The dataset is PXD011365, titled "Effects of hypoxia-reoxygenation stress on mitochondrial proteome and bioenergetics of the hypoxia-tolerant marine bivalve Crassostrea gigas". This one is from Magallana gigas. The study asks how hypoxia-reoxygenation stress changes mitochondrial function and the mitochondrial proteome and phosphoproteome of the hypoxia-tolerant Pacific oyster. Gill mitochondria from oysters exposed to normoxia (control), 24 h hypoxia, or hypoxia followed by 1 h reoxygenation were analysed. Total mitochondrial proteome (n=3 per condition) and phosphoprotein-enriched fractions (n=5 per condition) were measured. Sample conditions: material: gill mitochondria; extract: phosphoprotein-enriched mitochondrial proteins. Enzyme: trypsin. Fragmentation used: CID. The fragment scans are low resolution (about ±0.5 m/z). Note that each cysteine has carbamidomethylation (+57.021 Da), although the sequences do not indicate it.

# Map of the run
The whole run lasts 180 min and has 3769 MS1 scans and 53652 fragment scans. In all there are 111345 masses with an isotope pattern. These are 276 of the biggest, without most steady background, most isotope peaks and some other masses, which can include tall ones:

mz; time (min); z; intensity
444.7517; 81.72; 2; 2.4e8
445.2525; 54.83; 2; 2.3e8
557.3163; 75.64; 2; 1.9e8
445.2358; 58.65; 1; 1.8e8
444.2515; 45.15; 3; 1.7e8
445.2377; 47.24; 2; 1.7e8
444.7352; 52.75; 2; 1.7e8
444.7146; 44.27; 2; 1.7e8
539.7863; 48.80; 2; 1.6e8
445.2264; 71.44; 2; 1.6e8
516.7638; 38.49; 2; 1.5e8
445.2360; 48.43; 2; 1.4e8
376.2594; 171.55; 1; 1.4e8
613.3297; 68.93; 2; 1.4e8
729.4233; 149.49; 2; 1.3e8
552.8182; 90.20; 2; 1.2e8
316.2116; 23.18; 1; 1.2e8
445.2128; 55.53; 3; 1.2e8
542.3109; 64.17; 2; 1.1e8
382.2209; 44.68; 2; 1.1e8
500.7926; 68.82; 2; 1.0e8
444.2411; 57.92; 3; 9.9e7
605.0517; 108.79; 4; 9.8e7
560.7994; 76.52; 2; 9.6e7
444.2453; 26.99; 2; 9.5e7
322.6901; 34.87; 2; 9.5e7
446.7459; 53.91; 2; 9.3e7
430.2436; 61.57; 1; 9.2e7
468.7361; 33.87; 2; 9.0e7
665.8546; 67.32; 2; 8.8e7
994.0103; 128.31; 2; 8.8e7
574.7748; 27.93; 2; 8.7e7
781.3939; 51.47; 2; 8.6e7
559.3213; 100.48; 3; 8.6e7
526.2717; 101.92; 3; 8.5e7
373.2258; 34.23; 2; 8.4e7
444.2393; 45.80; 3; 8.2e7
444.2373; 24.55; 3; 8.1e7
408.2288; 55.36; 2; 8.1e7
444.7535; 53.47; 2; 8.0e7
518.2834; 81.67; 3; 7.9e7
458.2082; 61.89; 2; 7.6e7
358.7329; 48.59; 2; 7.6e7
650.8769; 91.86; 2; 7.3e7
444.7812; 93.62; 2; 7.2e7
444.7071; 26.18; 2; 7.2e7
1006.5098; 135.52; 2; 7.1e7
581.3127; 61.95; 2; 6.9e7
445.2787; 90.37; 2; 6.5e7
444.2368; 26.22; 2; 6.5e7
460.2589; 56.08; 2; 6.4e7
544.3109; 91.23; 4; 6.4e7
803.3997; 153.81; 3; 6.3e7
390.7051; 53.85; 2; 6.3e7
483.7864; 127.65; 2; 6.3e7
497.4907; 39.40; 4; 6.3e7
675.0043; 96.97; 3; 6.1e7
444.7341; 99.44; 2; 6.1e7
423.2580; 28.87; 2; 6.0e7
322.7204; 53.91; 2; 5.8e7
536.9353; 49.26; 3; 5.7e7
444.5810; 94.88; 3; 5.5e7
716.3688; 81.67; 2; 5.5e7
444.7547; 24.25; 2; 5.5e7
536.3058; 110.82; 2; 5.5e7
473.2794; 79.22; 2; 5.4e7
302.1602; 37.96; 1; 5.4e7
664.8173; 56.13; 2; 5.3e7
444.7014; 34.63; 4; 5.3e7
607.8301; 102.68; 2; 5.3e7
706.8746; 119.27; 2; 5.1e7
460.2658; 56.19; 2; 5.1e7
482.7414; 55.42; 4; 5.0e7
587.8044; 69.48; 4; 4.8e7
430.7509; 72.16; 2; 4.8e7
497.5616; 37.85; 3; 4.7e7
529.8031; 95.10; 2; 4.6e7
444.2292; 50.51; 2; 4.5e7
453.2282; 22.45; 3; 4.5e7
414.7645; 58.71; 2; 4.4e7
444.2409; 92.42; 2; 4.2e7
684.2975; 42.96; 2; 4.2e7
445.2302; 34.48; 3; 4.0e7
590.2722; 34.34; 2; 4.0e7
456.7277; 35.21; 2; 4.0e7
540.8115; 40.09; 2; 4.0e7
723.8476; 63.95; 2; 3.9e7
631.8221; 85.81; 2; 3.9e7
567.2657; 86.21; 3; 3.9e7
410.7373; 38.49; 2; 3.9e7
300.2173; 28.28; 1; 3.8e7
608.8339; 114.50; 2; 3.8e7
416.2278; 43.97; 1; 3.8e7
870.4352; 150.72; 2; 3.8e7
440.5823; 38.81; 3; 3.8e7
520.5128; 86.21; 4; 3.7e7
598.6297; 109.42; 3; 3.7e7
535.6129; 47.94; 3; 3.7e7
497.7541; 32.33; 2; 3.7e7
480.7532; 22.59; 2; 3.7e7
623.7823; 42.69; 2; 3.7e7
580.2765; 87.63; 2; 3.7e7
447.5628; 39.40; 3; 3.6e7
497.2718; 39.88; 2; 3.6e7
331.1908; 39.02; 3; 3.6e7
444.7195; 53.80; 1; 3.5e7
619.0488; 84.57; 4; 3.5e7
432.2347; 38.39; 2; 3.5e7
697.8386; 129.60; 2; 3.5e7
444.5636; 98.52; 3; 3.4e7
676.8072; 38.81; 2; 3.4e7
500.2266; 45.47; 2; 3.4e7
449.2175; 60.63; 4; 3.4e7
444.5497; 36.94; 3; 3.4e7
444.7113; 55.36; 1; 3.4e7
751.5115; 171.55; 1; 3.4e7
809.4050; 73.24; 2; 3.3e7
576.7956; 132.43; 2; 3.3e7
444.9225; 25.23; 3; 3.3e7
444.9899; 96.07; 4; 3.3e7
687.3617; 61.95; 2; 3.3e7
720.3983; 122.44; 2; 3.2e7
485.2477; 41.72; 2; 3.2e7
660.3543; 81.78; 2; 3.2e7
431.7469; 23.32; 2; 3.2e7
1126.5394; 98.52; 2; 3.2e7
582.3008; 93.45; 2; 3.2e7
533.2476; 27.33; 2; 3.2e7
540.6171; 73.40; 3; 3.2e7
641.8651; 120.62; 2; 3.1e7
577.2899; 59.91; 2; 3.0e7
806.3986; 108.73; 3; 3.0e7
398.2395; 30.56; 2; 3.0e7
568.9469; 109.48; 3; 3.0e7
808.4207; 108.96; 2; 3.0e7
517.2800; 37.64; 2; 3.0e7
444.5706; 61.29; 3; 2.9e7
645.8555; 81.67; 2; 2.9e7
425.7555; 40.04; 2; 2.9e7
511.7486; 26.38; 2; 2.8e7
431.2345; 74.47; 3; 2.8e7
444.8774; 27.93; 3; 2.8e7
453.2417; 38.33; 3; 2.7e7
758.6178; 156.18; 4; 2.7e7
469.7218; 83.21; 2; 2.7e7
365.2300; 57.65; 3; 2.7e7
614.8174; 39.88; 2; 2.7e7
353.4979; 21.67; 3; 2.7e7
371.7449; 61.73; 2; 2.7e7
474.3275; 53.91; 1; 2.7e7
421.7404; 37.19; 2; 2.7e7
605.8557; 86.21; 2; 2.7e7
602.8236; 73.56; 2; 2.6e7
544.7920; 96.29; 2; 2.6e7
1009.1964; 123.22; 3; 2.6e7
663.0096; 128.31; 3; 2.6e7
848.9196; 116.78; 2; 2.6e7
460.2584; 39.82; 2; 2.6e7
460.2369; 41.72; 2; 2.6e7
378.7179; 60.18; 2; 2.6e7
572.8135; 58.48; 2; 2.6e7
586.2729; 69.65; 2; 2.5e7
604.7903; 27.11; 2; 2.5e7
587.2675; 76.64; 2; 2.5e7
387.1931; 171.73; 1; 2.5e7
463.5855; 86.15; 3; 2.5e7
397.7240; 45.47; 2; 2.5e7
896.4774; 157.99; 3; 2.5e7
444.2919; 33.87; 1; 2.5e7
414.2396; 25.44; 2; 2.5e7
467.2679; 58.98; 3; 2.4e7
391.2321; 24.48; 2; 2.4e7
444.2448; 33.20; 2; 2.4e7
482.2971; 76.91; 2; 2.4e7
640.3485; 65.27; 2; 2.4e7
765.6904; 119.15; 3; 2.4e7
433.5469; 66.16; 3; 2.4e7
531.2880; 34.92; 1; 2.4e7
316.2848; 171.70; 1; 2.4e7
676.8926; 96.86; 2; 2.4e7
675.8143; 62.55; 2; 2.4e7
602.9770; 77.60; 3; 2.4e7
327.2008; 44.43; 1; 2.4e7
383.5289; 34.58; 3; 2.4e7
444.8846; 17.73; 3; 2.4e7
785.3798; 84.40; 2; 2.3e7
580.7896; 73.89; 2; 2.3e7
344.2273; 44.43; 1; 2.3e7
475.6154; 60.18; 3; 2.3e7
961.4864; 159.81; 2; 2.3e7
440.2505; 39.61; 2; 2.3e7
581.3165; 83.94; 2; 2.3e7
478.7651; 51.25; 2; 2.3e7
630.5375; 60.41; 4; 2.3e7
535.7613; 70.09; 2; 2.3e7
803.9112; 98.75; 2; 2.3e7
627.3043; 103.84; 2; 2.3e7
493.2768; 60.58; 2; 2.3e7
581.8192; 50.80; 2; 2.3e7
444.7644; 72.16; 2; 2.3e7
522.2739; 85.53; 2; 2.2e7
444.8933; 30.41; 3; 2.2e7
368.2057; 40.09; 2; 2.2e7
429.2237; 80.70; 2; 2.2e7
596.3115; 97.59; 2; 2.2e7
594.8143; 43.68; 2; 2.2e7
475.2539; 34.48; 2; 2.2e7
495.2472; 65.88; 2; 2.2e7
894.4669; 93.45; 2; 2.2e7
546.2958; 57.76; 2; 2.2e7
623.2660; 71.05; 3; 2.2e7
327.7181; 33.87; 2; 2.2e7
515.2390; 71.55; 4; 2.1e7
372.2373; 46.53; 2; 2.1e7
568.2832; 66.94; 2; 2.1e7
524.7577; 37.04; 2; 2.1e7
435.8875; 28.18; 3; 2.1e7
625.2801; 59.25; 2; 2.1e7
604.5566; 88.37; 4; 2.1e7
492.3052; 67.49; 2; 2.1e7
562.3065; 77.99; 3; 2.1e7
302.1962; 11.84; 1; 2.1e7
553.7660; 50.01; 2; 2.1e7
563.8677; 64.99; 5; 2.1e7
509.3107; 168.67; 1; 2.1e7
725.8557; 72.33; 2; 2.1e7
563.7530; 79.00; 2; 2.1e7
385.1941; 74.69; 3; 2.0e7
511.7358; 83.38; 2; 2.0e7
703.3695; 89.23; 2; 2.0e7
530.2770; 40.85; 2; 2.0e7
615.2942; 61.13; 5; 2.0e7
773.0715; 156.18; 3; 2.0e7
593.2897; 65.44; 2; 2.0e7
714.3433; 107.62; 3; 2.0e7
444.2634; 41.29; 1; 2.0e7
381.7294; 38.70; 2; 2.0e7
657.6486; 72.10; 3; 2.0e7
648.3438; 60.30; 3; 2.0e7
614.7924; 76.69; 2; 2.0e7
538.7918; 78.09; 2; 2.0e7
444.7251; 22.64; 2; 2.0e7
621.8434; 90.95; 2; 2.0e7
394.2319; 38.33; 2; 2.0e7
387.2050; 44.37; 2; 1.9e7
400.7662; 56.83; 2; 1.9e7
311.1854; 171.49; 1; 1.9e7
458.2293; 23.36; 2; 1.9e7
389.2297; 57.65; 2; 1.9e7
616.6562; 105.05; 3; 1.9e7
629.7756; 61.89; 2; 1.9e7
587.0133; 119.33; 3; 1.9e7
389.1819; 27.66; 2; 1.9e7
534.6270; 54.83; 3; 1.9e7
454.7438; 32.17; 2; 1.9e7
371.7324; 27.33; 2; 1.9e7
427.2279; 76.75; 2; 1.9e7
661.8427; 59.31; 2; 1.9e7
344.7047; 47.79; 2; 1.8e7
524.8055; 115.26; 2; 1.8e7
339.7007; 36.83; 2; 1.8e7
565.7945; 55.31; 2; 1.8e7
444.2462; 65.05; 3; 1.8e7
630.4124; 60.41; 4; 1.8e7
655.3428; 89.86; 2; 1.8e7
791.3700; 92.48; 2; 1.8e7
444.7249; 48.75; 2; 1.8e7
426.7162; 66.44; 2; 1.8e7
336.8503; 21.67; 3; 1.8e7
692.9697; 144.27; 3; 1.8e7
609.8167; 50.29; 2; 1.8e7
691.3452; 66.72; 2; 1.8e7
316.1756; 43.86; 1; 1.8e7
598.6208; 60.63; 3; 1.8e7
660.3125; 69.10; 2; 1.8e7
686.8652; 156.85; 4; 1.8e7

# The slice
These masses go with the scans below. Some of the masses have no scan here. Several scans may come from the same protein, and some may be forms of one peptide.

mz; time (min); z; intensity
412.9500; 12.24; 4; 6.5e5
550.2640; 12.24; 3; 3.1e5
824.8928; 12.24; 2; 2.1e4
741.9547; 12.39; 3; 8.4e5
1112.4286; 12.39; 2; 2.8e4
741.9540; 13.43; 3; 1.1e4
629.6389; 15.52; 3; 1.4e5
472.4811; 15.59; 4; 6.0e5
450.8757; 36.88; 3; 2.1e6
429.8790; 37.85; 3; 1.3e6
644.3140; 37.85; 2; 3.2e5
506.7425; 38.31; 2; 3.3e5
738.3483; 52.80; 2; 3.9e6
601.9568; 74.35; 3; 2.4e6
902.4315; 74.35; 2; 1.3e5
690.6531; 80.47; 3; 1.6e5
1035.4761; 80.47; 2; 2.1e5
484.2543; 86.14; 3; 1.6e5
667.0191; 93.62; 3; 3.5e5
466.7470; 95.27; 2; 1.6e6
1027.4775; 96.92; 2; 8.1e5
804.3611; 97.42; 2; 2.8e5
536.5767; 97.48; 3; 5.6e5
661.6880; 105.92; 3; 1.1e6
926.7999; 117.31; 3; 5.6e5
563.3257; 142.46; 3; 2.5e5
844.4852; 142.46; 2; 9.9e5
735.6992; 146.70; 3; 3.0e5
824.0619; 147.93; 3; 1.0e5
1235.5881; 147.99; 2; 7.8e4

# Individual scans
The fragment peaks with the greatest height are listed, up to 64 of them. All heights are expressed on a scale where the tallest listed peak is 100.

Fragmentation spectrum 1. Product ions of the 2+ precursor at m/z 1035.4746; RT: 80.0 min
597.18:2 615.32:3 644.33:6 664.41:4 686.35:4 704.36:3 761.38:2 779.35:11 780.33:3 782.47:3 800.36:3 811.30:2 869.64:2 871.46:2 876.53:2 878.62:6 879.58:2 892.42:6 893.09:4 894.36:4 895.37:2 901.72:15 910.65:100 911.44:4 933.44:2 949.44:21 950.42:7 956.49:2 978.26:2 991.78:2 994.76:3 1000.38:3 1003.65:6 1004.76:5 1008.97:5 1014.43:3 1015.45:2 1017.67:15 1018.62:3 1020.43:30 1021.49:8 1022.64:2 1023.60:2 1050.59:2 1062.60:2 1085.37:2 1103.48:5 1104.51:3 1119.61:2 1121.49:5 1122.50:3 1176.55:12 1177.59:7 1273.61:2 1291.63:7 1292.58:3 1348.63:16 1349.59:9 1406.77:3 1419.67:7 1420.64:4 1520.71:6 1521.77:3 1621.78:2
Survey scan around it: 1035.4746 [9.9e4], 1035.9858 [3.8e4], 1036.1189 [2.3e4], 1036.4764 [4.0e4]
Candidates, best first:
  SYPTTTAGDGVAGLDNDM[+15.9949]LR	almost certain
Labelled peaks:
m/z 664.41: y_5
m/z 704.36: b_7-H2O
m/z 779.35: y_6 or b_8
m/z 876.53: b_9-H2O
m/z 892.42: y_7
m/z 894.36: b_9
m/z 895.37: b_9 iso1
m/z 901.72: y_18-H2O²⁺
m/z 910.65: y_18²⁺
m/z 933.44: b_10-H2O
m/z 949.44: y_8
m/z 950.42: y_8 iso1
m/z 1020.43: y_9
m/z 1021.49: y_9 iso1
m/z 1103.48: b_12-H2O
m/z 1104.51: b_12-H2O iso1
m/z 1119.61: y_10
m/z 1121.49: b_12
m/z 1122.50: b_12 iso1
m/z 1176.55: y_11
m/z 1177.59: y_11 iso1
m/z 1348.63: y_13
m/z 1349.59: y_13 iso1
m/z 1406.77: b_15
m/z 1419.67: y_14
m/z 1420.64: y_14 iso1
m/z 1621.78: y_16

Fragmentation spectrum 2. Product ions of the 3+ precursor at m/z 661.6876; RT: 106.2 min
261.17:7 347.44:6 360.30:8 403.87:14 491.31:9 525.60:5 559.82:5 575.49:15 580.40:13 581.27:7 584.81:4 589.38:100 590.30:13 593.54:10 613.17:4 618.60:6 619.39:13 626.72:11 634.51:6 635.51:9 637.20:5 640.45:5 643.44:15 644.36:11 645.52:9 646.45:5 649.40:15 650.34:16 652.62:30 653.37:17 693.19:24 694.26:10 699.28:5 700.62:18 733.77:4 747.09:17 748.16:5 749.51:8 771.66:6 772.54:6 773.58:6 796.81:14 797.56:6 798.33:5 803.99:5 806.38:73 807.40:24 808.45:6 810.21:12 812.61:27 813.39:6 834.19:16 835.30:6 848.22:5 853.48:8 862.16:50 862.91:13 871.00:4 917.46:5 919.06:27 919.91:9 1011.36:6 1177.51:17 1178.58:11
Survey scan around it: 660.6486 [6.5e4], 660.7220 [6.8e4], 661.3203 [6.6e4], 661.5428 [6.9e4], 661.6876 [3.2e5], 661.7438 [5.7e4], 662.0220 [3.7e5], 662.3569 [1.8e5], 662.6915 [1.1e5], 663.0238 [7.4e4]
Candidates, best first:
  HGLSNALLPFVSQQMVNK	almost certain
Labelled peaks:
m/z 261.17: y_2
m/z 360.30: y_3
m/z 403.87: b_8²⁺
m/z 491.31: y_4
m/z 575.49: b_11²⁺
m/z 580.40: y_10-H2O²⁺ or b_6
m/z 589.38: y_10²⁺
m/z 619.39: y_5
m/z 693.19: b_7
m/z 694.26: b_7 iso1
m/z 747.09: b_14²⁺ or y_6
m/z 806.38: b_8
m/z 807.40: b_8 iso1
m/z 812.61: b_15²⁺
m/z 834.19: y_7
m/z 835.30: y_7 iso1
m/z 862.16: b_16²⁺
m/z 919.06: b_17²⁺
m/z 1177.51: y_10
m/z 1178.58: y_10 iso1

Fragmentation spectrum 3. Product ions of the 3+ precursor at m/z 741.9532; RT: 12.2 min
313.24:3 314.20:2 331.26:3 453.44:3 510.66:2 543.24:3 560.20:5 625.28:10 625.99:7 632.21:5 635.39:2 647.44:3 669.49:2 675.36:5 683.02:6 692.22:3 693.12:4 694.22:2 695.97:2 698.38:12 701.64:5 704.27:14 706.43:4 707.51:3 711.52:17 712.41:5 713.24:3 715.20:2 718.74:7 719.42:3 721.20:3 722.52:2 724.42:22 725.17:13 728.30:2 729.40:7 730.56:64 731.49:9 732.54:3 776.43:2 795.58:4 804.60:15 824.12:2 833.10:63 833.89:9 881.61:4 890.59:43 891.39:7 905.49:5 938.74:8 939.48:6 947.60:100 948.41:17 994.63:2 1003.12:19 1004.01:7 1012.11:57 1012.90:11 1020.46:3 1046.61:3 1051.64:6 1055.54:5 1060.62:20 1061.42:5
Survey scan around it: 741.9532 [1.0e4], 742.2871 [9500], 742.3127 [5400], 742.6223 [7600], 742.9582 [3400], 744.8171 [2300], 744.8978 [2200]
Candidates, best first:
  NSENDGEGGDNDDEETGRGEK	almost certain
Labelled peaks:
m/z 331.26: b_3
m/z 560.20: b_5
m/z 625.28: y_11²⁺
m/z 647.44: y_6
m/z 683.02: y_12²⁺
m/z 704.27: y_20³⁺
m/z 711.52: y_13²⁺
m/z 725.17: b_14²⁺
m/z 728.30: b_7-H2O
m/z 776.43: y_7
m/z 804.60: y_15²⁺
m/z 833.10: y_16²⁺
m/z 890.59: y_17²⁺
m/z 905.49: y_8
m/z 938.74: y_18-H2O²⁺ or y_18-NH3²⁺
m/z 947.60: y_18²⁺
m/z 1003.12: y_19-H2O²⁺
m/z 1012.11: y_19²⁺
m/z 1020.46: y_9
m/z 1055.54: y_20²⁺

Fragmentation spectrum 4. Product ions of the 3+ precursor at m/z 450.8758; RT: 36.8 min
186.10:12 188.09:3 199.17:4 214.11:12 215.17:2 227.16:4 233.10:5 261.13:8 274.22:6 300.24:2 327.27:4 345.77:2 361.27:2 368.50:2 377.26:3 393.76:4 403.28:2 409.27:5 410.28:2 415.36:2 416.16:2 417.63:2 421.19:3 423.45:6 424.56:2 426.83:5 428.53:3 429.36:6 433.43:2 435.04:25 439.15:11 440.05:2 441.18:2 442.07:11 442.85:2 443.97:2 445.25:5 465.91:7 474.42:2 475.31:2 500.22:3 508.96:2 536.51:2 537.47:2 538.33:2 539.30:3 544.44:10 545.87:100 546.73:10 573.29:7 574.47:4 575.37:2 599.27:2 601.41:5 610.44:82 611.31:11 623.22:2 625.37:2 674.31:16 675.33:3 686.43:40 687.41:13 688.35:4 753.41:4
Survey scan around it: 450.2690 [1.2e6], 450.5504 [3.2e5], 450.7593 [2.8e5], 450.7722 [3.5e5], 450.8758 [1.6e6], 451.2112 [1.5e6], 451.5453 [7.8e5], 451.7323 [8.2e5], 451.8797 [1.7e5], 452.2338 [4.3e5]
Candidates, best first:
  MECLREEEVR	almost certain
Labelled peaks:
m/z 233.10: a_2
m/z 261.13: b_2
m/z 274.22: y_2
m/z 409.27: y_6²⁺
m/z 421.19: b_3
m/z 539.30: b_8²⁺
m/z 545.87: y_8²⁺
m/z 610.44: y_9²⁺

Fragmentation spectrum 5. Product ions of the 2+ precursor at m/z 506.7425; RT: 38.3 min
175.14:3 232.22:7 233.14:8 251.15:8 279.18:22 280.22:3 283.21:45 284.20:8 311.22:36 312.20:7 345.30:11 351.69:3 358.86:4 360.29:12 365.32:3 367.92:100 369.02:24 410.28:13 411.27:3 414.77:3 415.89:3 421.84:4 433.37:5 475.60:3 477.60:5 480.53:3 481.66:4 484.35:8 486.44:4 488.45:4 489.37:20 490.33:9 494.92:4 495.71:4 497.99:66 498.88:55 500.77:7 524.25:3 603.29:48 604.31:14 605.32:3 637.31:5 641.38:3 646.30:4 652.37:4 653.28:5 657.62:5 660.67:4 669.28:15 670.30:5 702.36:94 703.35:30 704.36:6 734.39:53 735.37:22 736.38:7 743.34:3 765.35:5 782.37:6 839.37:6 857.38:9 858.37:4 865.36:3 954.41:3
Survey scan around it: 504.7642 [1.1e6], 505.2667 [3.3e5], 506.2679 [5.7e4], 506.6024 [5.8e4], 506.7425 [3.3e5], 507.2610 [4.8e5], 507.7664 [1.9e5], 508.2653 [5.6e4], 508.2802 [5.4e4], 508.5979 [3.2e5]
Candidates, best first:
  FYVNEQGR	highly likely
Labelled peaks:
m/z 175.14: y_1
m/z 232.22: y_2
m/z 283.21: a_2
m/z 311.22: b_2
m/z 360.29: y_3
m/z 410.28: b_3
m/z 411.27: b_3 iso1
m/z 433.37: y_7²⁺
m/z 489.37: y_4
m/z 490.33: y_4 iso1
m/z 497.99: p-H2O²⁺
m/z 524.25: b_4
m/z 603.29: y_5
m/z 604.31: y_5 iso1
m/z 653.28: b_5
m/z 702.36: y_6
m/z 703.35: y_6 iso1

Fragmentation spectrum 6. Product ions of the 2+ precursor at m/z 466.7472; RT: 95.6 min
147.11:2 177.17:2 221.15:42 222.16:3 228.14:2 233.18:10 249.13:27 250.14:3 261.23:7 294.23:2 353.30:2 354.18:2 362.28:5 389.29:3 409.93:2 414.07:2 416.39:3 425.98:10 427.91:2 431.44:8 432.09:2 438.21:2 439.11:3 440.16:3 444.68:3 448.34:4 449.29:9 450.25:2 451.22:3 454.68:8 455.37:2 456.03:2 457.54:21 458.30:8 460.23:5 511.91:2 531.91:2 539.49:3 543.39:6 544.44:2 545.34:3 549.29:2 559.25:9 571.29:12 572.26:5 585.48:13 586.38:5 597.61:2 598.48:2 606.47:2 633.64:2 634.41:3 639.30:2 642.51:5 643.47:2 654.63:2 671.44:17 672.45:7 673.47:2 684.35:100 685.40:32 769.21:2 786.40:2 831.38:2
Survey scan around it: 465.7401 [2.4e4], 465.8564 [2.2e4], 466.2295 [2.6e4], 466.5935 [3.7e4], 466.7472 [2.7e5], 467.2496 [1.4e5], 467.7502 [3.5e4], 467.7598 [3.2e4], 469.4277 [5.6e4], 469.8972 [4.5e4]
Candidates, best first:
  TFLNYFK	almost certain
Labelled peaks:
m/z 147.11: y_1
m/z 221.15: a_2
m/z 249.13: b_2
m/z 294.23: y_2
m/z 362.28: b_3
m/z 457.54: p-H2O²⁺
m/z 571.29: y_4
m/z 572.26: y_4 iso1
m/z 639.30: b_5
m/z 684.35: y_5
m/z 685.40: y_5 iso1
m/z 786.40: b_6
m/z 831.38: y_6

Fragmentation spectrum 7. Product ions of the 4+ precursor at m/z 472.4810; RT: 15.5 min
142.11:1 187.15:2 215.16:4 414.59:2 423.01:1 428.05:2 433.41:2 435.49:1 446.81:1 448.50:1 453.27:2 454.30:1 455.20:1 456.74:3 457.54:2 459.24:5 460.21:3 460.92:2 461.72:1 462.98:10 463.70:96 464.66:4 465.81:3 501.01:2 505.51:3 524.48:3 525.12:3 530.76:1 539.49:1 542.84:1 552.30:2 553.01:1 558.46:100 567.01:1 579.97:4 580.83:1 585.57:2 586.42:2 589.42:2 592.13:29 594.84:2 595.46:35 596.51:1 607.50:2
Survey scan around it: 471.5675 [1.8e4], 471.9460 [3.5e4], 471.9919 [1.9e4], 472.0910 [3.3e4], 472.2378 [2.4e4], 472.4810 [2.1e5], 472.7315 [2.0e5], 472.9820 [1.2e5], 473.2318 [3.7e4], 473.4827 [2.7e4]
Candidates, best first:
  LTTACHDNLQQDTNKK	highly likely
Labelled peaks:
m/z 215.16: b_2
m/z 558.46: y_14³⁺
m/z 592.13: y_15³⁺

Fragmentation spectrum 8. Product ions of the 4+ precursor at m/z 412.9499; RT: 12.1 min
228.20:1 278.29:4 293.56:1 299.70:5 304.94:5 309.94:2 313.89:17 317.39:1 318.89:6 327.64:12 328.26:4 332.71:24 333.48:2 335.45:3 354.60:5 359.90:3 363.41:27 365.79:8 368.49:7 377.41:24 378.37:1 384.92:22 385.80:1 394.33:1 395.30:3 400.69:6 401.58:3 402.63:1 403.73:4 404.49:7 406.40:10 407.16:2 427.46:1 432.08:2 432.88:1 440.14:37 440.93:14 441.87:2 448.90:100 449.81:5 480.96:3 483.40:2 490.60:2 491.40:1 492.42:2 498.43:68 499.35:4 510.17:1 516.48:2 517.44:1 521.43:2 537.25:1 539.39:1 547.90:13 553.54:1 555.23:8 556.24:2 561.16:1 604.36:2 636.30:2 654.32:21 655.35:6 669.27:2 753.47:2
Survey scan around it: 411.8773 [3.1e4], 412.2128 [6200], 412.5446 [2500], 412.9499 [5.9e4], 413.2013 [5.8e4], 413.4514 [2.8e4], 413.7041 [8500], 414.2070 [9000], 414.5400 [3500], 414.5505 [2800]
Candidates, best first:
  SNHSEVVQVNEHNR	almost certain
Labelled peaks:
m/z 327.64: b_6²⁺
m/z 332.71: y_8³⁺
m/z 365.79: y_9³⁺
m/z 377.41: b_7²⁺
m/z 384.92: y_6²⁺
m/z 448.90: y_7²⁺
m/z 498.43: y_8²⁺
m/z 547.90: y_9²⁺ or b_10²⁺
m/z 654.32: b_6
m/z 655.35: b_6 iso1

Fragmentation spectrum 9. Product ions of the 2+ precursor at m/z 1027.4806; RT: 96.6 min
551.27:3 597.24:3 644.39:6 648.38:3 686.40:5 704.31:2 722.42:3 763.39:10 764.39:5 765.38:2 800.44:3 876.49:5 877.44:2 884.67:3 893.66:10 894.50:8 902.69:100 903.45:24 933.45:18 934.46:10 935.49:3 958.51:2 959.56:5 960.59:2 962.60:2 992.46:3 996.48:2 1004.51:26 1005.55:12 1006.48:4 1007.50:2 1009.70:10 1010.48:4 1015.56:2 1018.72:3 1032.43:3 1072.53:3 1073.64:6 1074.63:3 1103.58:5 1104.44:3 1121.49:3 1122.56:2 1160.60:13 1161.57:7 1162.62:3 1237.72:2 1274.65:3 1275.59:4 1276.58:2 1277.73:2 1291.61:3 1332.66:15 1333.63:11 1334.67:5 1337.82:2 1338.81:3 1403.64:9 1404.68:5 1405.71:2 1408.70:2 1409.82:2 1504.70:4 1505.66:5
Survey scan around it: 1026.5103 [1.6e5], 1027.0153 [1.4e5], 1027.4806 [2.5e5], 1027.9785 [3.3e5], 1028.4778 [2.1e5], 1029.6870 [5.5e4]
Relative to scan 1, the neutral mass is about 15.99 Da lighter. Shared peaks include that scan's b_12. Shifted by that mass: scan 1's y_5 to 648.38, y_8 to 933.45, y_9 to 1004.51, y_11 to 1160.60, y_13 to 1332.66.
Candidates, best first:
  SYPTTTAGDGVAGLDNDMLR	almost certain
Labelled peaks:
m/z 648.38: y_5
m/z 704.31: b_7-H2O
m/z 722.42: b_7
m/z 763.39: y_6
m/z 764.39: y_6 iso1
m/z 893.66: y_18-H2O²⁺
m/z 902.69: y_18²⁺
m/z 933.45: y_8
m/z 934.46: y_8 iso1
m/z 1004.51: y_9
m/z 1005.55: y_9 iso1
m/z 1032.43: b_11-H2O
m/z 1121.49: b_12
m/z 1122.56: b_12 iso1
m/z 1160.60: y_11
m/z 1161.57: y_11 iso1
m/z 1275.59: y_12
m/z 1276.58: y_12 iso1
m/z 1291.61: b_14
m/z 1332.66: y_13
m/z 1333.63: y_13 iso1
m/z 1403.64: y_14
m/z 1404.68: y_14 iso1
m/z 1504.70: y_15
m/z 1505.66: y_15 iso1

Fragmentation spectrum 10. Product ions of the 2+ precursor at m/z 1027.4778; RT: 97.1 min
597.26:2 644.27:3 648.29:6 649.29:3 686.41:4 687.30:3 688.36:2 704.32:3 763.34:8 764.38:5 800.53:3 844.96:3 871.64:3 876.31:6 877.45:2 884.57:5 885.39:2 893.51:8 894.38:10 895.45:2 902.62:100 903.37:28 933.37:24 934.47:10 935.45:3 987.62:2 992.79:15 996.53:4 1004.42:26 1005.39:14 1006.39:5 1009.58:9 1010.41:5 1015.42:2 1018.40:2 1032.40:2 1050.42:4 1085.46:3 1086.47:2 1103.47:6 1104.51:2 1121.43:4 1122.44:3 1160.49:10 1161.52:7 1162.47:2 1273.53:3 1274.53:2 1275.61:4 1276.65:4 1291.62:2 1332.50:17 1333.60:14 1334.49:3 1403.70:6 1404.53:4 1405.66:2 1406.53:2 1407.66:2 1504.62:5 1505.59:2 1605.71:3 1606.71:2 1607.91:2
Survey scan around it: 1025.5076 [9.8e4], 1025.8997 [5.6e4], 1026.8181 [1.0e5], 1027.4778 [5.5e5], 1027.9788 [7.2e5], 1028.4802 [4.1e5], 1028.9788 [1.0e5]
Same precursor as scan 9 and at about the same time. Recurring here: scan 9's y_8, y_9, y_11, y_12, y_13, y_14, y_15 and y_18²⁺.
Candidates, best first:
  SYPTTTAGDGVAGLDNDMLR	almost certain
Labelled peaks:
m/z 648.29: y_5
m/z 649.29: y_5 iso1
m/z 704.32: b_7-H2O
m/z 763.34: y_6
m/z 764.38: y_6 iso1
m/z 894.38: b_9
m/z 895.45: b_9 iso1
m/z 902.62: y_18²⁺
m/z 933.37: y_8
m/z 934.47: y_8 iso1
m/z 1004.42: y_9
m/z 1005.39: y_9 iso1
m/z 1032.40: b_11-H2O
m/z 1050.42: b_11
m/z 1085.46: y_10-H2O
m/z 1121.43: b_12
m/z 1122.44: b_12 iso1
m/z 1160.49: y_11
m/z 1161.52: y_11 iso1
m/z 1273.53: b_14-H2O
m/z 1274.53: b_14-H2O iso1
m/z 1275.61: y_12
m/z 1276.65: y_12 iso1
m/z 1291.62: b_14
m/z 1332.50: y_13
m/z 1333.60: y_13 iso1
m/z 1403.70: y_14
m/z 1404.53: y_14 iso1
m/z 1406.53: b_15
m/z 1504.62: y_15
m/z 1505.59: y_15 iso1
m/z 1605.71: y_16
m/z 1606.71: y_16 iso1

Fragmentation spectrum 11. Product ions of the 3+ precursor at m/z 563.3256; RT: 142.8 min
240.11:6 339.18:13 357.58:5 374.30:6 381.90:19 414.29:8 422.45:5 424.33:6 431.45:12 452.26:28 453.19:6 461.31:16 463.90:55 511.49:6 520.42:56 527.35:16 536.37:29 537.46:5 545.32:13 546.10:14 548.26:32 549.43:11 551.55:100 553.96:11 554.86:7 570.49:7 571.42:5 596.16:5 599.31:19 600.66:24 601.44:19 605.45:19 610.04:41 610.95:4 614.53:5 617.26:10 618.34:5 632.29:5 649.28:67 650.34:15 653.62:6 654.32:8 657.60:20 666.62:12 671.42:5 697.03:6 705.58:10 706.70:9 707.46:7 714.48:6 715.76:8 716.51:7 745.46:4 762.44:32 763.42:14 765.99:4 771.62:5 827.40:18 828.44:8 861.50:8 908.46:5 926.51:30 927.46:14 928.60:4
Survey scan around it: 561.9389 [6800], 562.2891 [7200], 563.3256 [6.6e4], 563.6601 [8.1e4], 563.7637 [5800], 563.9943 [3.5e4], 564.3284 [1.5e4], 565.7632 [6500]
Candidates, best first:
  EQVLFPLVLTSSLNK	almost certain
Labelled peaks:
m/z 240.11: b_2-H2O
m/z 339.18: b_3-H2O
m/z 374.30: y_3
m/z 381.90: y_7²⁺
m/z 414.29: b_7²⁺
m/z 431.45: y_8²⁺
m/z 452.26: b_4-H2O
m/z 461.31: y_4
m/z 463.90: b_8²⁺
m/z 520.42: b_9²⁺
m/z 527.35: y_10-H2O²⁺
m/z 536.37: y_10²⁺
m/z 548.26: y_5
m/z 549.43: y_5 iso1
m/z 599.31: b_5-H2O
m/z 605.45: b_11-H2O²⁺
m/z 610.04: y_11²⁺
m/z 617.26: b_5
m/z 618.34: b_5 iso1
m/z 632.29: y_6-NH3
m/z 649.28: y_6
m/z 650.34: y_6 iso1
m/z 666.62: y_12²⁺
m/z 705.58: b_13-H2O²⁺
m/z 715.76: y_13²⁺
m/z 762.44: y_7
m/z 763.42: y_7 iso1
m/z 827.40: b_7
m/z 828.44: b_7 iso1
m/z 861.50: y_8
m/z 908.46: b_8-H2O
m/z 926.51: b_8
m/z 927.46: b_8 iso1

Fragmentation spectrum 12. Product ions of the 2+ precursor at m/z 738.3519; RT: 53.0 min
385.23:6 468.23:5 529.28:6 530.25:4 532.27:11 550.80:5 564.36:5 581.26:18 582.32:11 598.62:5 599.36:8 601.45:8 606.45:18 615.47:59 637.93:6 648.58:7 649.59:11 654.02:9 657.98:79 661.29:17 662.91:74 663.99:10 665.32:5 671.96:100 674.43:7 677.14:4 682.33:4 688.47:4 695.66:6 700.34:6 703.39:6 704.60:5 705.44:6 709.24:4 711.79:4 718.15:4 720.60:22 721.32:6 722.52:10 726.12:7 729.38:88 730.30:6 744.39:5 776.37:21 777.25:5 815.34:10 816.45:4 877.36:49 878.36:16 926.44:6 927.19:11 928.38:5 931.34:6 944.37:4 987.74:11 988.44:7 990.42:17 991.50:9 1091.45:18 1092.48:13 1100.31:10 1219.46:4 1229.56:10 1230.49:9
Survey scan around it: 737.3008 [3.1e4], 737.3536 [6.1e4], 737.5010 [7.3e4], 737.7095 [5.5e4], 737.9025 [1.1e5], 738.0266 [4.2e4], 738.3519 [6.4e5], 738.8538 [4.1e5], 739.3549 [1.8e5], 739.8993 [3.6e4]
Candidates, best first:
  GAGAQTLTDEREID	almost certain
Labelled peaks:
m/z 385.23: b_5
m/z 468.23: b_6-H2O
m/z 532.27: y_4
m/z 581.26: b_7-H2O
m/z 599.36: b_7
m/z 601.45: y_10-H2O²⁺
m/z 615.47: b_12²⁺
m/z 661.29: y_5
m/z 662.91: b_13-H2O²⁺
m/z 671.96: b_13²⁺
m/z 674.43: y_12²⁺
m/z 682.33: b_8-H2O
m/z 700.34: b_8
m/z 729.38: p-H2O²⁺
m/z 776.37: y_6
m/z 777.25: y_6 iso1
m/z 815.34: b_9
m/z 816.45: b_9 iso1
m/z 877.36: y_7
m/z 878.36: y_7 iso1
m/z 926.44: b_10-H2O
m/z 944.37: b_10
m/z 990.42: y_8
m/z 991.50: y_8 iso1
m/z 1091.45: y_9
m/z 1092.48: y_9 iso1
m/z 1219.46: y_10
m/z 1229.56: b_12
m/z 1230.49: b_12 iso1

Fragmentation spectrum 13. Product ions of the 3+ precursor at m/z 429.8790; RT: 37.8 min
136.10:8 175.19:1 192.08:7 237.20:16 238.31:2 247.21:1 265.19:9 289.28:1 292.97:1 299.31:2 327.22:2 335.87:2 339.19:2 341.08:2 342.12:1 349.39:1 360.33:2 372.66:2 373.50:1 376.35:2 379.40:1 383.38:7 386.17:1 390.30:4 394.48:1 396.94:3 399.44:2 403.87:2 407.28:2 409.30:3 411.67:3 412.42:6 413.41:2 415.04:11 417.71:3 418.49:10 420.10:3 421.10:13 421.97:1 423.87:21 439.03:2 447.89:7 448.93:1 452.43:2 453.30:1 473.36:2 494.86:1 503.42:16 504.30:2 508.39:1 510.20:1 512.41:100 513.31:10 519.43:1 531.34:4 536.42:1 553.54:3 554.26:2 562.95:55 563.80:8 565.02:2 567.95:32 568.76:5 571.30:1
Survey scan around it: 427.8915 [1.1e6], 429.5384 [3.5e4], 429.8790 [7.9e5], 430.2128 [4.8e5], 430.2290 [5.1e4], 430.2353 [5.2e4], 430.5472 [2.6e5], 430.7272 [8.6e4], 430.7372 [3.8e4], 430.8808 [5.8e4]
Candidates, best first:
  YTEEYELGRK	almost certain
Labelled peaks:
m/z 136.10: Imm-Y
m/z 237.20: a_2 or y_4²⁺
m/z 265.19: b_2
m/z 360.33: y_3
m/z 383.38: y_6²⁺
m/z 423.87: p-H2O³⁺
m/z 447.89: y_7²⁺
m/z 473.36: y_4
m/z 503.42: y_8-H2O²⁺
m/z 512.41: y_8²⁺
m/z 562.95: y_9²⁺

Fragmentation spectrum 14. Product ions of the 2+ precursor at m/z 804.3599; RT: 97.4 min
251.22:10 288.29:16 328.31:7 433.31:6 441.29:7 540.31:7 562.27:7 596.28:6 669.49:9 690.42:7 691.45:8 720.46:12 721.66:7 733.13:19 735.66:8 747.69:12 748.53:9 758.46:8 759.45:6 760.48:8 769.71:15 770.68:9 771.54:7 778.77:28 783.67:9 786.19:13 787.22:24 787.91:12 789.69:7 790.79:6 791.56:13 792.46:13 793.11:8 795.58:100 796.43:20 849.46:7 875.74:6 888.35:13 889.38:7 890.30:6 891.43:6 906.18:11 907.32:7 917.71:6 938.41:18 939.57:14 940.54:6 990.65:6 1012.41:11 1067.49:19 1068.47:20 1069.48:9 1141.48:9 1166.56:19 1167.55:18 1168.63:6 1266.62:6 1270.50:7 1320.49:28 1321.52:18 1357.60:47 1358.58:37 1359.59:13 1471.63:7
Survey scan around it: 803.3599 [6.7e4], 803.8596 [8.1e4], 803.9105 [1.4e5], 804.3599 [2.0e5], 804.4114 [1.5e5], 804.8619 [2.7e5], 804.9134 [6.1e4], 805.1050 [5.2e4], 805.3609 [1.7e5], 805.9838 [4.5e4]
Candidates, best first:
  HLSEEYEWMDLR	almost certain
Labelled peaks:
m/z 251.22: b_2
m/z 288.29: y_2
m/z 562.27: y_8-H2O²⁺
m/z 596.28: b_5
m/z 720.46: y_5
m/z 795.58: p-H2O²⁺
m/z 849.46: y_6
m/z 888.35: b_7
m/z 889.38: b_7 iso1
m/z 1012.41: y_7
m/z 1141.48: y_8
m/z 1270.50: y_9
m/z 1320.49: b_10
m/z 1321.52: b_10 iso1
m/z 1357.60: y_10
m/z 1358.58: y_10 iso1

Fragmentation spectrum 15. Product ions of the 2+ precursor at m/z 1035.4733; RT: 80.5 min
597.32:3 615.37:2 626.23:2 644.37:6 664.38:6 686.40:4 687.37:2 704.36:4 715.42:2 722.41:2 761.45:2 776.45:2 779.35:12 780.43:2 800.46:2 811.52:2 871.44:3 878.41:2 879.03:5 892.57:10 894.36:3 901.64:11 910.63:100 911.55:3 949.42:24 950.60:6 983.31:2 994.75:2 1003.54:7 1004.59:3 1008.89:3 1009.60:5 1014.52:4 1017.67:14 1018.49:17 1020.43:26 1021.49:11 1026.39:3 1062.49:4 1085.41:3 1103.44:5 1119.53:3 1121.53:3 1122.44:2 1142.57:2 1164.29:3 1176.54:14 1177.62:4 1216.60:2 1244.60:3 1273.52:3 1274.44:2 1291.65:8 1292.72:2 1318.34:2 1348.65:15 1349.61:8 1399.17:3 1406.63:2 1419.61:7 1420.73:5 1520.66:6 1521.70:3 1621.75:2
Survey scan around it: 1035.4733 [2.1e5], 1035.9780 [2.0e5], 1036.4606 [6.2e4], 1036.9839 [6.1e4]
Same precursor as scan 1 and at about the same time. Recurring here: that scan's y_8, y_9, y_10, y_11, y_13, y_14, y_16 and y_18²⁺.
Candidates, best first:
  SYPTTTAGDGVAGLDNDM[+15.9949]LR	almost certain
Labelled peaks:
m/z 664.38: y_5
m/z 704.36: b_7-H2O
m/z 722.41: b_7
m/z 779.35: y_6 or b_8
m/z 811.52: y_16²⁺
m/z 892.57: y_7
m/z 894.36: b_9
m/z 901.64: y_18-H2O²⁺
m/z 910.63: y_18²⁺
m/z 949.42: y_8
m/z 950.60: y_8 iso1
m/z 1020.43: y_9
m/z 1021.49: y_9 iso1
m/z 1103.44: b_12-H2O
m/z 1119.53: y_10
m/z 1121.53: b_12
m/z 1122.44: b_12 iso1
m/z 1176.54: y_11
m/z 1177.62: y_11 iso1
m/z 1348.65: y_13
m/z 1349.61: y_13 iso1
m/z 1406.63: b_15
m/z 1419.61: y_14
m/z 1420.73: y_14 iso1
m/z 1621.75: y_16

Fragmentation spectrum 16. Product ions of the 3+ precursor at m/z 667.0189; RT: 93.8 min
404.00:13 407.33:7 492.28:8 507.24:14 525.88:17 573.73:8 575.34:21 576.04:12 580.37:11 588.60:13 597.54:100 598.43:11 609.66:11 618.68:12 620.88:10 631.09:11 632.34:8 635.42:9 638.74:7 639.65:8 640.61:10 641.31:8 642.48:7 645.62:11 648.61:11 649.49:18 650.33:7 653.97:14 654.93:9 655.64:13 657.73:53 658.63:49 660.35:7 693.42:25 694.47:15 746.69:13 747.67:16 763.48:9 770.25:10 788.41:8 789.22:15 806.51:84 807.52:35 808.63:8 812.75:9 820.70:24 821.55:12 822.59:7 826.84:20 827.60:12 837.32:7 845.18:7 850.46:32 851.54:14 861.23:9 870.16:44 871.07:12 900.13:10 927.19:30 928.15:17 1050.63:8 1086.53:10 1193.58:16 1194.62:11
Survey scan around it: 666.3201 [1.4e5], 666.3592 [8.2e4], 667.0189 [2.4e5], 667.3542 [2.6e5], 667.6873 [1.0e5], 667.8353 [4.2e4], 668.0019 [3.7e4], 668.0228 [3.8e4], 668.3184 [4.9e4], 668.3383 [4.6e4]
Relative to scan 2, the neutral mass is about 15.99 Da heavier. The peaks in common include scan 2's b_7, b_8, b_8²⁺ and b_11²⁺. Moved by the same mass, divided by the ion's charge: that scan's b_15²⁺ to 820.70, b_16²⁺ to 870.16, b_17²⁺ to 927.19, y_4 to 507.24, y_5 to 635.42.
Candidates, best first:
  HGLSNALLPFVSQQM[+15.9949]VNK	almost certain
Labelled peaks:
m/z 404.00: b_8²⁺
m/z 492.28: b_5-NH3
m/z 507.24: y_4
m/z 525.88: b_10²⁺
m/z 575.34: b_11²⁺
m/z 580.37: b_6
m/z 597.54: y_10²⁺
m/z 635.42: y_5
m/z 653.97: y_11²⁺
m/z 693.42: b_7
m/z 694.47: b_7 iso1
m/z 763.48: y_6
m/z 788.41: b_8-H2O
m/z 806.51: b_8
m/z 807.52: b_8 iso1
m/z 820.70: b_15²⁺
m/z 850.46: y_7
m/z 851.54: y_7 iso1
m/z 870.16: b_16²⁺
m/z 927.19: b_17²⁺
m/z 1050.63: b_10
m/z 1193.58: y_10
m/z 1194.62: y_10 iso1

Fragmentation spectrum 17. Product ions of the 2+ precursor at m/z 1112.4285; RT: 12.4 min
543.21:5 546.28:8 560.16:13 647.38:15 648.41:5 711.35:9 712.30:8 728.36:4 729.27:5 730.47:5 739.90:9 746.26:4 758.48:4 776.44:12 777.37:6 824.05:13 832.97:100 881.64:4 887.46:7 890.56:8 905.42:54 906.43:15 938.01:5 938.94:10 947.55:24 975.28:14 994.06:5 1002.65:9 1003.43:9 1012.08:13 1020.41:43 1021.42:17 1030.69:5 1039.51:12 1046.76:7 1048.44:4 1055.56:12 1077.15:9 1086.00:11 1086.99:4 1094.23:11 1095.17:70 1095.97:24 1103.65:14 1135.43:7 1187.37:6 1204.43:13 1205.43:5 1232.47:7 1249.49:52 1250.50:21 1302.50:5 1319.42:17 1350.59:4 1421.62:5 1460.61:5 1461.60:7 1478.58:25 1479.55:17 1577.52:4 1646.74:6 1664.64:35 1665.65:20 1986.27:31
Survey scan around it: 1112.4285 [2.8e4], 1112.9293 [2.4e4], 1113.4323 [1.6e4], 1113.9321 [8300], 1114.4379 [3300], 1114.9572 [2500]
Same neutral mass as scan 3, at another charge and at about the same time. Shared peaks include that scan's y_8, y_9, y_13²⁺, y_16²⁺, y_17²⁺, y_18²⁺, y_19²⁺ and y_20²⁺.
Candidates, best first:
  NSENDGEGGDNDDEETGRGEK	almost certain
Labelled peaks:
m/z 543.21: b_5-NH3
m/z 546.28: y_5
m/z 560.16: b_5
m/z 647.38: y_6
m/z 648.41: y_6 iso1
m/z 711.35: y_13²⁺
m/z 728.36: b_7-H2O
m/z 729.27: b_7-NH3
m/z 739.90: y_14²⁺
m/z 746.26: b_7
m/z 758.48: y_7-H2O
m/z 776.44: y_7
m/z 777.37: y_7 iso1
m/z 824.05: y_16-H2O²⁺
m/z 832.97: y_16²⁺
m/z 887.46: y_8-H2O
m/z 890.56: y_17²⁺
m/z 905.42: y_8
m/z 906.43: y_8 iso1
m/z 947.55: y_18²⁺
m/z 975.28: b_10
m/z 1003.43: y_9-NH3
m/z 1012.08: y_19²⁺
m/z 1020.41: y_9
m/z 1021.42: y_9 iso1
m/z 1039.51: b_20²⁺
m/z 1055.56: y_20²⁺
m/z 1103.65: p-H2O²⁺
m/z 1135.43: y_10
m/z 1187.37: b_12-NH3
m/z 1204.43: b_12
m/z 1205.43: b_12 iso1
m/z 1232.47: y_11-NH3
m/z 1249.49: y_11
m/z 1250.50: y_11 iso1
m/z 1302.50: b_13-NH3
m/z 1319.42: b_13
m/z 1421.62: y_13
m/z 1460.61: y_14-H2O
m/z 1461.60: y_14-NH3
m/z 1478.58: y_14
m/z 1479.55: y_14 iso1
m/z 1577.52: b_15
m/z 1646.74: y_16-H2O
m/z 1664.64: y_16
m/z 1665.65: y_16 iso1

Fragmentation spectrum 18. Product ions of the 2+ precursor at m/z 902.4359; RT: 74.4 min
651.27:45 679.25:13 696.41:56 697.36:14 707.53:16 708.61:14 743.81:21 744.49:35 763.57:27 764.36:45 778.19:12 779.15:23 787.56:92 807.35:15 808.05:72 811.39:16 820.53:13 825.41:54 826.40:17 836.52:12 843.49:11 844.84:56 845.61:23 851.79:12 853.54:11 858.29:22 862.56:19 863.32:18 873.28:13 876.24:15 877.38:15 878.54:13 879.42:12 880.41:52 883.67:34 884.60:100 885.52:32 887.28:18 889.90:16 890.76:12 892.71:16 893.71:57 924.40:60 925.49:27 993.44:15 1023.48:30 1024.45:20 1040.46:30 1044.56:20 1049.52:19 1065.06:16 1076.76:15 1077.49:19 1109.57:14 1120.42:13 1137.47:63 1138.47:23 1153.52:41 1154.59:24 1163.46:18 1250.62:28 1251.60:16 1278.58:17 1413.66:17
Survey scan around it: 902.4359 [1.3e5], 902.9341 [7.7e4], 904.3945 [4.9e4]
Candidates, best first:
  FLQHDAVNDLPYEDK	highly likely
Labelled peaks:
m/z 651.27: y_5
m/z 764.36: y_6
m/z 811.39: b_7
m/z 879.42: y_7
m/z 893.71: p-H2O²⁺
m/z 993.44: y_8
m/z 1023.48: b_9-NH3
m/z 1024.45: b_9-NH3 iso1
m/z 1040.46: b_9
m/z 1153.52: b_10
m/z 1154.59: b_10 iso1
m/z 1163.46: y_10
m/z 1250.62: b_11
m/z 1251.60: b_11 iso1
m/z 1278.58: y_11
m/z 1413.66: b_12

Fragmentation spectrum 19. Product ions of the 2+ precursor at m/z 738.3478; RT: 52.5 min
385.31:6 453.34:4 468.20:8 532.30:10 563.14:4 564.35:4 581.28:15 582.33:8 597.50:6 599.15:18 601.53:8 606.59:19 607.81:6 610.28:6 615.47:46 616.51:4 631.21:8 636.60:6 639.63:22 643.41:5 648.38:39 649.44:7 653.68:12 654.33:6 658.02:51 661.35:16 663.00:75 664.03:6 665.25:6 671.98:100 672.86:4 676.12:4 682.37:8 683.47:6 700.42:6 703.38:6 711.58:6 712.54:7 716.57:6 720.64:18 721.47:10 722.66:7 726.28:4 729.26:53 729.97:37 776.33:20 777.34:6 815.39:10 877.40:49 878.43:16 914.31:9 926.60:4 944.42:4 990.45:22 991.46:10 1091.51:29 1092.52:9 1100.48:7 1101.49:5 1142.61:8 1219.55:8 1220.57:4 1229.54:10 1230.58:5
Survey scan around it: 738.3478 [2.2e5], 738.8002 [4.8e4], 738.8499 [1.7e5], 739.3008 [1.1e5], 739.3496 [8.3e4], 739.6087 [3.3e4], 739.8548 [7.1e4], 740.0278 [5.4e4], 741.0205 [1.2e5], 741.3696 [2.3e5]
Same precursor as scan 12. The peaks in common include that scan's b_13²⁺, y_4, y_5, y_6, y_7, y_8, y_9 and y_10.
Candidates, best first:
  GAGAQTLTDEREID	highly likely
Labelled peaks:
m/z 385.31: b_5
m/z 468.20: b_6-H2O
m/z 532.30: y_4
m/z 581.28: b_7-H2O
m/z 601.53: y_10-H2O²⁺
m/z 610.28: y_10²⁺
m/z 615.47: b_12²⁺
m/z 661.35: y_5
m/z 671.98: b_13²⁺
m/z 682.37: b_8-H2O
m/z 700.42: b_8
m/z 729.26: p-H2O²⁺
m/z 776.33: y_6
m/z 777.34: y_6 iso1
m/z 815.39: b_9
m/z 877.40: y_7
m/z 878.43: y_7 iso1
m/z 944.42: b_10
m/z 990.45: y_8
m/z 991.46: y_8 iso1
m/z 1091.51: y_9
m/z 1092.52: y_9 iso1
m/z 1100.48: b_11
m/z 1101.49: b_11 iso1
m/z 1219.55: y_10
m/z 1220.57: y_10 iso1
m/z 1229.54: b_12
m/z 1230.58: b_12 iso1

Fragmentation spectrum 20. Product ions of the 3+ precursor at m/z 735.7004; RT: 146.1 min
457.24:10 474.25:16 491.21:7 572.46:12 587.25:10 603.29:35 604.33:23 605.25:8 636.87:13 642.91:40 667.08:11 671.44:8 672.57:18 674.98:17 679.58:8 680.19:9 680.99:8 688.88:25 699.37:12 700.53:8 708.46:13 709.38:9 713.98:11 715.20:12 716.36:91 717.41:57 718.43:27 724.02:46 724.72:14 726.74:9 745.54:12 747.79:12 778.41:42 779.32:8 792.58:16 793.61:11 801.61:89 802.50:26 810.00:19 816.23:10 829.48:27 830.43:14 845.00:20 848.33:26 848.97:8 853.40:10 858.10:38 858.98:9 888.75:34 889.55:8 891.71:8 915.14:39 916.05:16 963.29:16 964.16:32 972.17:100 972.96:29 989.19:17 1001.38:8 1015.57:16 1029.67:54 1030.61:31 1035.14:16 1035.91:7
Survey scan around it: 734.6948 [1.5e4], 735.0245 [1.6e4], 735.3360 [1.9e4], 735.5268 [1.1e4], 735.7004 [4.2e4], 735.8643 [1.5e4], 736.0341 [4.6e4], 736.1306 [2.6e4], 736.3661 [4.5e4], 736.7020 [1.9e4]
Candidates, best first:
  FN[+0.9840]NNLEEAEKWLIEQAQK	about even
  FNN[+0.9840]NLEEAEKWLIEQAQK	less likely
  FNNN[+0.9840]LEEAEKWLIEQAQK	less likely
Same sequence; the site is what is uncertain.
Labelled peaks (top candidate):
m/z 457.24: y_4-NH3
m/z 474.25: y_4
m/z 491.21: b_4
m/z 572.46: y_9²⁺ or y_14³⁺
m/z 603.29: y_5
m/z 636.87: y_10²⁺
m/z 672.57: y_11²⁺
m/z 688.88: b_11²⁺
m/z 699.37: y_6-NH3
m/z 716.36: y_6
m/z 745.54: b_12²⁺
m/z 801.61: y_13²⁺
m/z 829.48: y_7
m/z 830.43: y_7 iso1
m/z 858.10: y_14²⁺
m/z 915.14: y_15²⁺
m/z 972.17: y_16²⁺
m/z 1015.57: y_8
m/z 1029.67: y_17²⁺

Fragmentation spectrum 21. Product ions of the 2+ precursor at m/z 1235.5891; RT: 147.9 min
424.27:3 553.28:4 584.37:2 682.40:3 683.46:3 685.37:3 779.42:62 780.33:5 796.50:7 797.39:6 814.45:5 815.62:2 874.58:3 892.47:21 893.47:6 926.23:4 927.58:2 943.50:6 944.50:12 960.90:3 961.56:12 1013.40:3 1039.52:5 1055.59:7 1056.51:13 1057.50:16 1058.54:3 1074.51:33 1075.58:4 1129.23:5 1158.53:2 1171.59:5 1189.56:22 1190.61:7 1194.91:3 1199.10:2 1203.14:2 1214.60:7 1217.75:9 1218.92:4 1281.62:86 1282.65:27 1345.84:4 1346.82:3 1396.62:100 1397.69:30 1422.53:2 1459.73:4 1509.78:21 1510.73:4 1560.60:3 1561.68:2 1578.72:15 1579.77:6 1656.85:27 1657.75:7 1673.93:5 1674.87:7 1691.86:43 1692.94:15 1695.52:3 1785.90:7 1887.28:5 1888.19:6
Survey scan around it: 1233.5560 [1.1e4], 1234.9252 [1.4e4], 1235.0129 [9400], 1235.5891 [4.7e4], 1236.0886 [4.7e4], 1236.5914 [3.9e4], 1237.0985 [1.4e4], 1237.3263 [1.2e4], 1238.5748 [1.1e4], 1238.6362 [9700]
Candidates, best first:
  NVQELTEFIDPEYLPEEYGGK	almost certain
Labelled peaks:
m/z 424.27: y_4
m/z 553.28: y_5
m/z 584.37: b_5
m/z 682.40: y_6
m/z 685.37: b_6
m/z 779.42: y_7
m/z 780.33: y_7 iso1
m/z 796.50: b_7-H2O
m/z 814.45: b_7
m/z 815.62: b_7 iso1
m/z 892.47: y_8
m/z 943.50: b_8-H2O
m/z 944.50: b_8-NH3
m/z 961.56: b_8
m/z 1055.59: y_9
m/z 1056.51: b_9-H2O
m/z 1057.50: b_9-NH3
m/z 1058.54: b_9-NH3 iso1
m/z 1074.51: b_9
m/z 1075.58: b_9 iso1
m/z 1129.23: y_19²⁺
m/z 1171.59: b_10-H2O
m/z 1189.56: b_10
m/z 1190.61: b_10 iso1
m/z 1281.62: y_11
m/z 1282.65: y_11 iso1
m/z 1396.62: y_12
m/z 1397.69: y_12 iso1
m/z 1509.78: y_13
m/z 1510.73: y_13 iso1
m/z 1578.72: b_13
m/z 1579.77: b_13 iso1
m/z 1656.85: y_14
m/z 1657.75: y_14 iso1
m/z 1673.93: b_14-H2O
m/z 1674.87: b_14-NH3
m/z 1691.86: b_14
m/z 1692.94: b_14 iso1
m/z 1785.90: y_15

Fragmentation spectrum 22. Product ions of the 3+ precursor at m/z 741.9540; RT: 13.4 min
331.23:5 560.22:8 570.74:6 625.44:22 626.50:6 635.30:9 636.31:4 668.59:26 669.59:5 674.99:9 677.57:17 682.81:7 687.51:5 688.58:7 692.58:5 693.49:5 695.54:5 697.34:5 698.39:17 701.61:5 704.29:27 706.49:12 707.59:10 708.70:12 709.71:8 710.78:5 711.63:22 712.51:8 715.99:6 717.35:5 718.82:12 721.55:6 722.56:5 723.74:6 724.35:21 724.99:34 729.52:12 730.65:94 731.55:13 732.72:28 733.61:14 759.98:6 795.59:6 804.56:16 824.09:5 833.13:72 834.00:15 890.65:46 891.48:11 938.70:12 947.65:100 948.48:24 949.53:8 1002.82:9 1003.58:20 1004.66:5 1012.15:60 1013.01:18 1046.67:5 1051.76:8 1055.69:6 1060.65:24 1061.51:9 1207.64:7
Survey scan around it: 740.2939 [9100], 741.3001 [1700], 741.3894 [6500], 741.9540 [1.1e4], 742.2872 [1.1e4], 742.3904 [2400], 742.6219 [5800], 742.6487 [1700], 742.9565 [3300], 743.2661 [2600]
The same neutral mass as scan 17, in a different charge state. The peaks in common include scan 17's b_5, y_13²⁺, y_16²⁺, y_17²⁺, y_18²⁺, y_19²⁺ and y_20²⁺.
Candidates, best first:
  NSENDGEGGDNDDEETGRGEK	highly likely
Labelled peaks:
m/z 331.23: b_3
m/z 560.22: b_5
m/z 625.44: y_11²⁺
m/z 682.81: y_12²⁺
m/z 704.29: y_20³⁺
m/z 711.63: y_13²⁺
m/z 724.99: b_14²⁺
m/z 804.56: y_15²⁺
m/z 833.13: y_16²⁺
m/z 890.65: y_17²⁺
m/z 947.65: y_18²⁺
m/z 1012.15: y_19²⁺
m/z 1055.69: y_20²⁺

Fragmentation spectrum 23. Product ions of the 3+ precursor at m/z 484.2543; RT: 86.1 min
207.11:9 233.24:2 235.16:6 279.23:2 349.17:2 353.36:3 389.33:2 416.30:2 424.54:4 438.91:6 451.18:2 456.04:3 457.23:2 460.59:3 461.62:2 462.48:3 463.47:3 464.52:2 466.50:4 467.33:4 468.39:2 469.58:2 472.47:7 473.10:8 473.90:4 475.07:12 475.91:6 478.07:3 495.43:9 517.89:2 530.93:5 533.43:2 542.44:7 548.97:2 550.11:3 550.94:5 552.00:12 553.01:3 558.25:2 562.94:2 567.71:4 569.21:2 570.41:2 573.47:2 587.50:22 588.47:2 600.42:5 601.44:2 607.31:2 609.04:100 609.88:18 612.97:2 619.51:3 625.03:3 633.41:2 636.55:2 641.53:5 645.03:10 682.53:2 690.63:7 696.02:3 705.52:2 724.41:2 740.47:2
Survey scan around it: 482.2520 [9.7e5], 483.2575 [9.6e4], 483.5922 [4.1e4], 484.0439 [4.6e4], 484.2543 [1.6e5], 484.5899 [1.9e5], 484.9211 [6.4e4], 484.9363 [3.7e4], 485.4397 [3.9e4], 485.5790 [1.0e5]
Candidates, best first:
  AYNLLVSHFQMK	almost certain
Labelled peaks:
m/z 207.11: a_2
m/z 235.16: b_2
m/z 349.17: b_3
m/z 495.43: y_8²⁺
m/z 552.00: y_9²⁺
m/z 587.50: b_10²⁺
m/z 609.04: y_10²⁺

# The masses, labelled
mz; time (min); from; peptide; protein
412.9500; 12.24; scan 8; SNHSEVVQVNEHNR; 28S ribosomal protein S9, mitochondrial (A0A8W8JAP3)
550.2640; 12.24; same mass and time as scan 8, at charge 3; SNHSEVVQVNEHNR; 28S ribosomal protein S9, mitochondrial (A0A8W8JAP3)
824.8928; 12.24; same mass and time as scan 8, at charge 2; SNHSEVVQVNEHNR; 28S ribosomal protein S9, mitochondrial (A0A8W8JAP3)
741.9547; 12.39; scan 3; NSENDGEGGDNDDEETGRGEK; Mitochondria-eating protein C-terminal domain-containing protein (A0A8W8KSA7)
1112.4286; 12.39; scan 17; NSENDGEGGDNDDEETGRGEK; Mitochondria-eating protein C-terminal domain-containing protein (A0A8W8KSA7)
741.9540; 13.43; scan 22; NSENDGEGGDNDDEETGRGEK; Mitochondria-eating protein C-terminal domain-containing protein (A0A8W8KSA7)
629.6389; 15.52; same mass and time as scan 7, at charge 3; LTTACHDNLQQDTNKK; Elongation factor Ts, mitochondrial (A0A8W8KPA0)
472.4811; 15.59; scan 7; LTTACHDNLQQDTNKK; Elongation factor Ts, mitochondrial (A0A8W8KPA0)
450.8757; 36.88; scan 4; MECLREEEVR; 28S ribosomal protein S9, mitochondrial (A0A8W8JAP3)
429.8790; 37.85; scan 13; YTEEYELGRK; 28S ribosomal protein S9, mitochondrial (A0A8W8JAP3)
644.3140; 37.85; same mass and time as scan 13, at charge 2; YTEEYELGRK; 28S ribosomal protein S9, mitochondrial (A0A8W8JAP3)
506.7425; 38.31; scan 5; FYVNEQGR; 28S ribosomal protein S9, mitochondrial (A0A8W8JAP3)
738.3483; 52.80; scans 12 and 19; GAGAQTLTDEREID; Mitochondria-eating protein C-terminal domain-containing protein (A0A8W8KSA7)
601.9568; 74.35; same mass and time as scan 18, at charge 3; FLQHDAVNDLPYEDK; Elongation factor Ts, mitochondrial (A0A8W8KPA0)
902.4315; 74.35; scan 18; FLQHDAVNDLPYEDK; Elongation factor Ts, mitochondrial (A0A8W8KPA0)
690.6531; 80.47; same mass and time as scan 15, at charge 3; SYPTTTAGDGVAGLDNDM[+15.9949]LR; Mitochondria-eating protein C-terminal domain-containing protein (A0A8W8KSA7)
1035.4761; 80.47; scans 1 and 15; SYPTTTAGDGVAGLDNDM[+15.9949]LR; Mitochondria-eating protein C-terminal domain-containing protein (A0A8W8KSA7)
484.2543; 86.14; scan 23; AYNLLVSHFQMK; CRAL-TRIO domain-containing protein (A0A8W8NC40)
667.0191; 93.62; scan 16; HGLSNALLPFVSQQM[+15.9949]VNK; 28S ribosomal protein S9, mitochondrial (A0A8W8JAP3)
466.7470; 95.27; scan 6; TFLNYFK; 28S ribosomal protein S9, mitochondrial (A0A8W8JAP3)
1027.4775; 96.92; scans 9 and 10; SYPTTTAGDGVAGLDNDMLR; Mitochondria-eating protein C-terminal domain-containing protein (A0A8W8KSA7)
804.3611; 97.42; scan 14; HLSEEYEWMDLR; 28S ribosomal protein S9, mitochondrial (A0A8W8JAP3)
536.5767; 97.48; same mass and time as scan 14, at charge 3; HLSEEYEWMDLR; 28S ribosomal protein S9, mitochondrial (A0A8W8JAP3)
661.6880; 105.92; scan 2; HGLSNALLPFVSQQMVNK; 28S ribosomal protein S9, mitochondrial (A0A8W8JAP3)
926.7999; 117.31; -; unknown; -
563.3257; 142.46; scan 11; EQVLFPLVLTSSLNK; 28S ribosomal protein S9, mitochondrial (A0A8W8JAP3)
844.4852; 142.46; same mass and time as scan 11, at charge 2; EQVLFPLVLTSSLNK; 28S ribosomal protein S9, mitochondrial (A0A8W8JAP3)
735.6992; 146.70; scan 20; FN[+0.9840]NNLEEAEKWLIEQAQK (site uncertain); Elongation factor Ts, mitochondrial (A0A8W8KPA0)
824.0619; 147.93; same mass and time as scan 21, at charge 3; NVQELTEFIDPEYLPEEYGGK; CRAL-TRIO domain-containing protein (A0A8W8NC40)
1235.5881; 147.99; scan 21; NVQELTEFIDPEYLPEEYGGK; CRAL-TRIO domain-containing protein (A0A8W8NC40)

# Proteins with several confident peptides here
- Scans 1, 3, 9, 10, 12, 15, 17, 19 and 22: 3 peptides of Mitochondria-eating protein C-terminal domain-containing protein (A0A8W8KSA7, Magallana gigas). These scans cover residues 712-731 and 739-773 of its 773 residues.
- Scans 2, 4, 5, 6, 8, 11, 13, 14 and 16: 8 peptides of 28S ribosomal protein S9, mitochondrial (A0A8W8JAP3, Magallana gigas). These scans cover residues 80-89, 172-181, 195-227, 270-277, 320-334 and 355-372 of its 405 residues.
- Scans 7, 18 and 20: 3 peptides of Elongation factor Ts, mitochondrial (A0A8W8KPA0, Magallana gigas). These scans cover residues 144-161 and 214-244 of its 527 residues.
- Scans 21 and 23: 2 peptides of CRAL-TRIO domain-containing protein (A0A8W8NC40, Magallana gigas). These scans cover residues 101-112 and 302-322 of its 378 residues.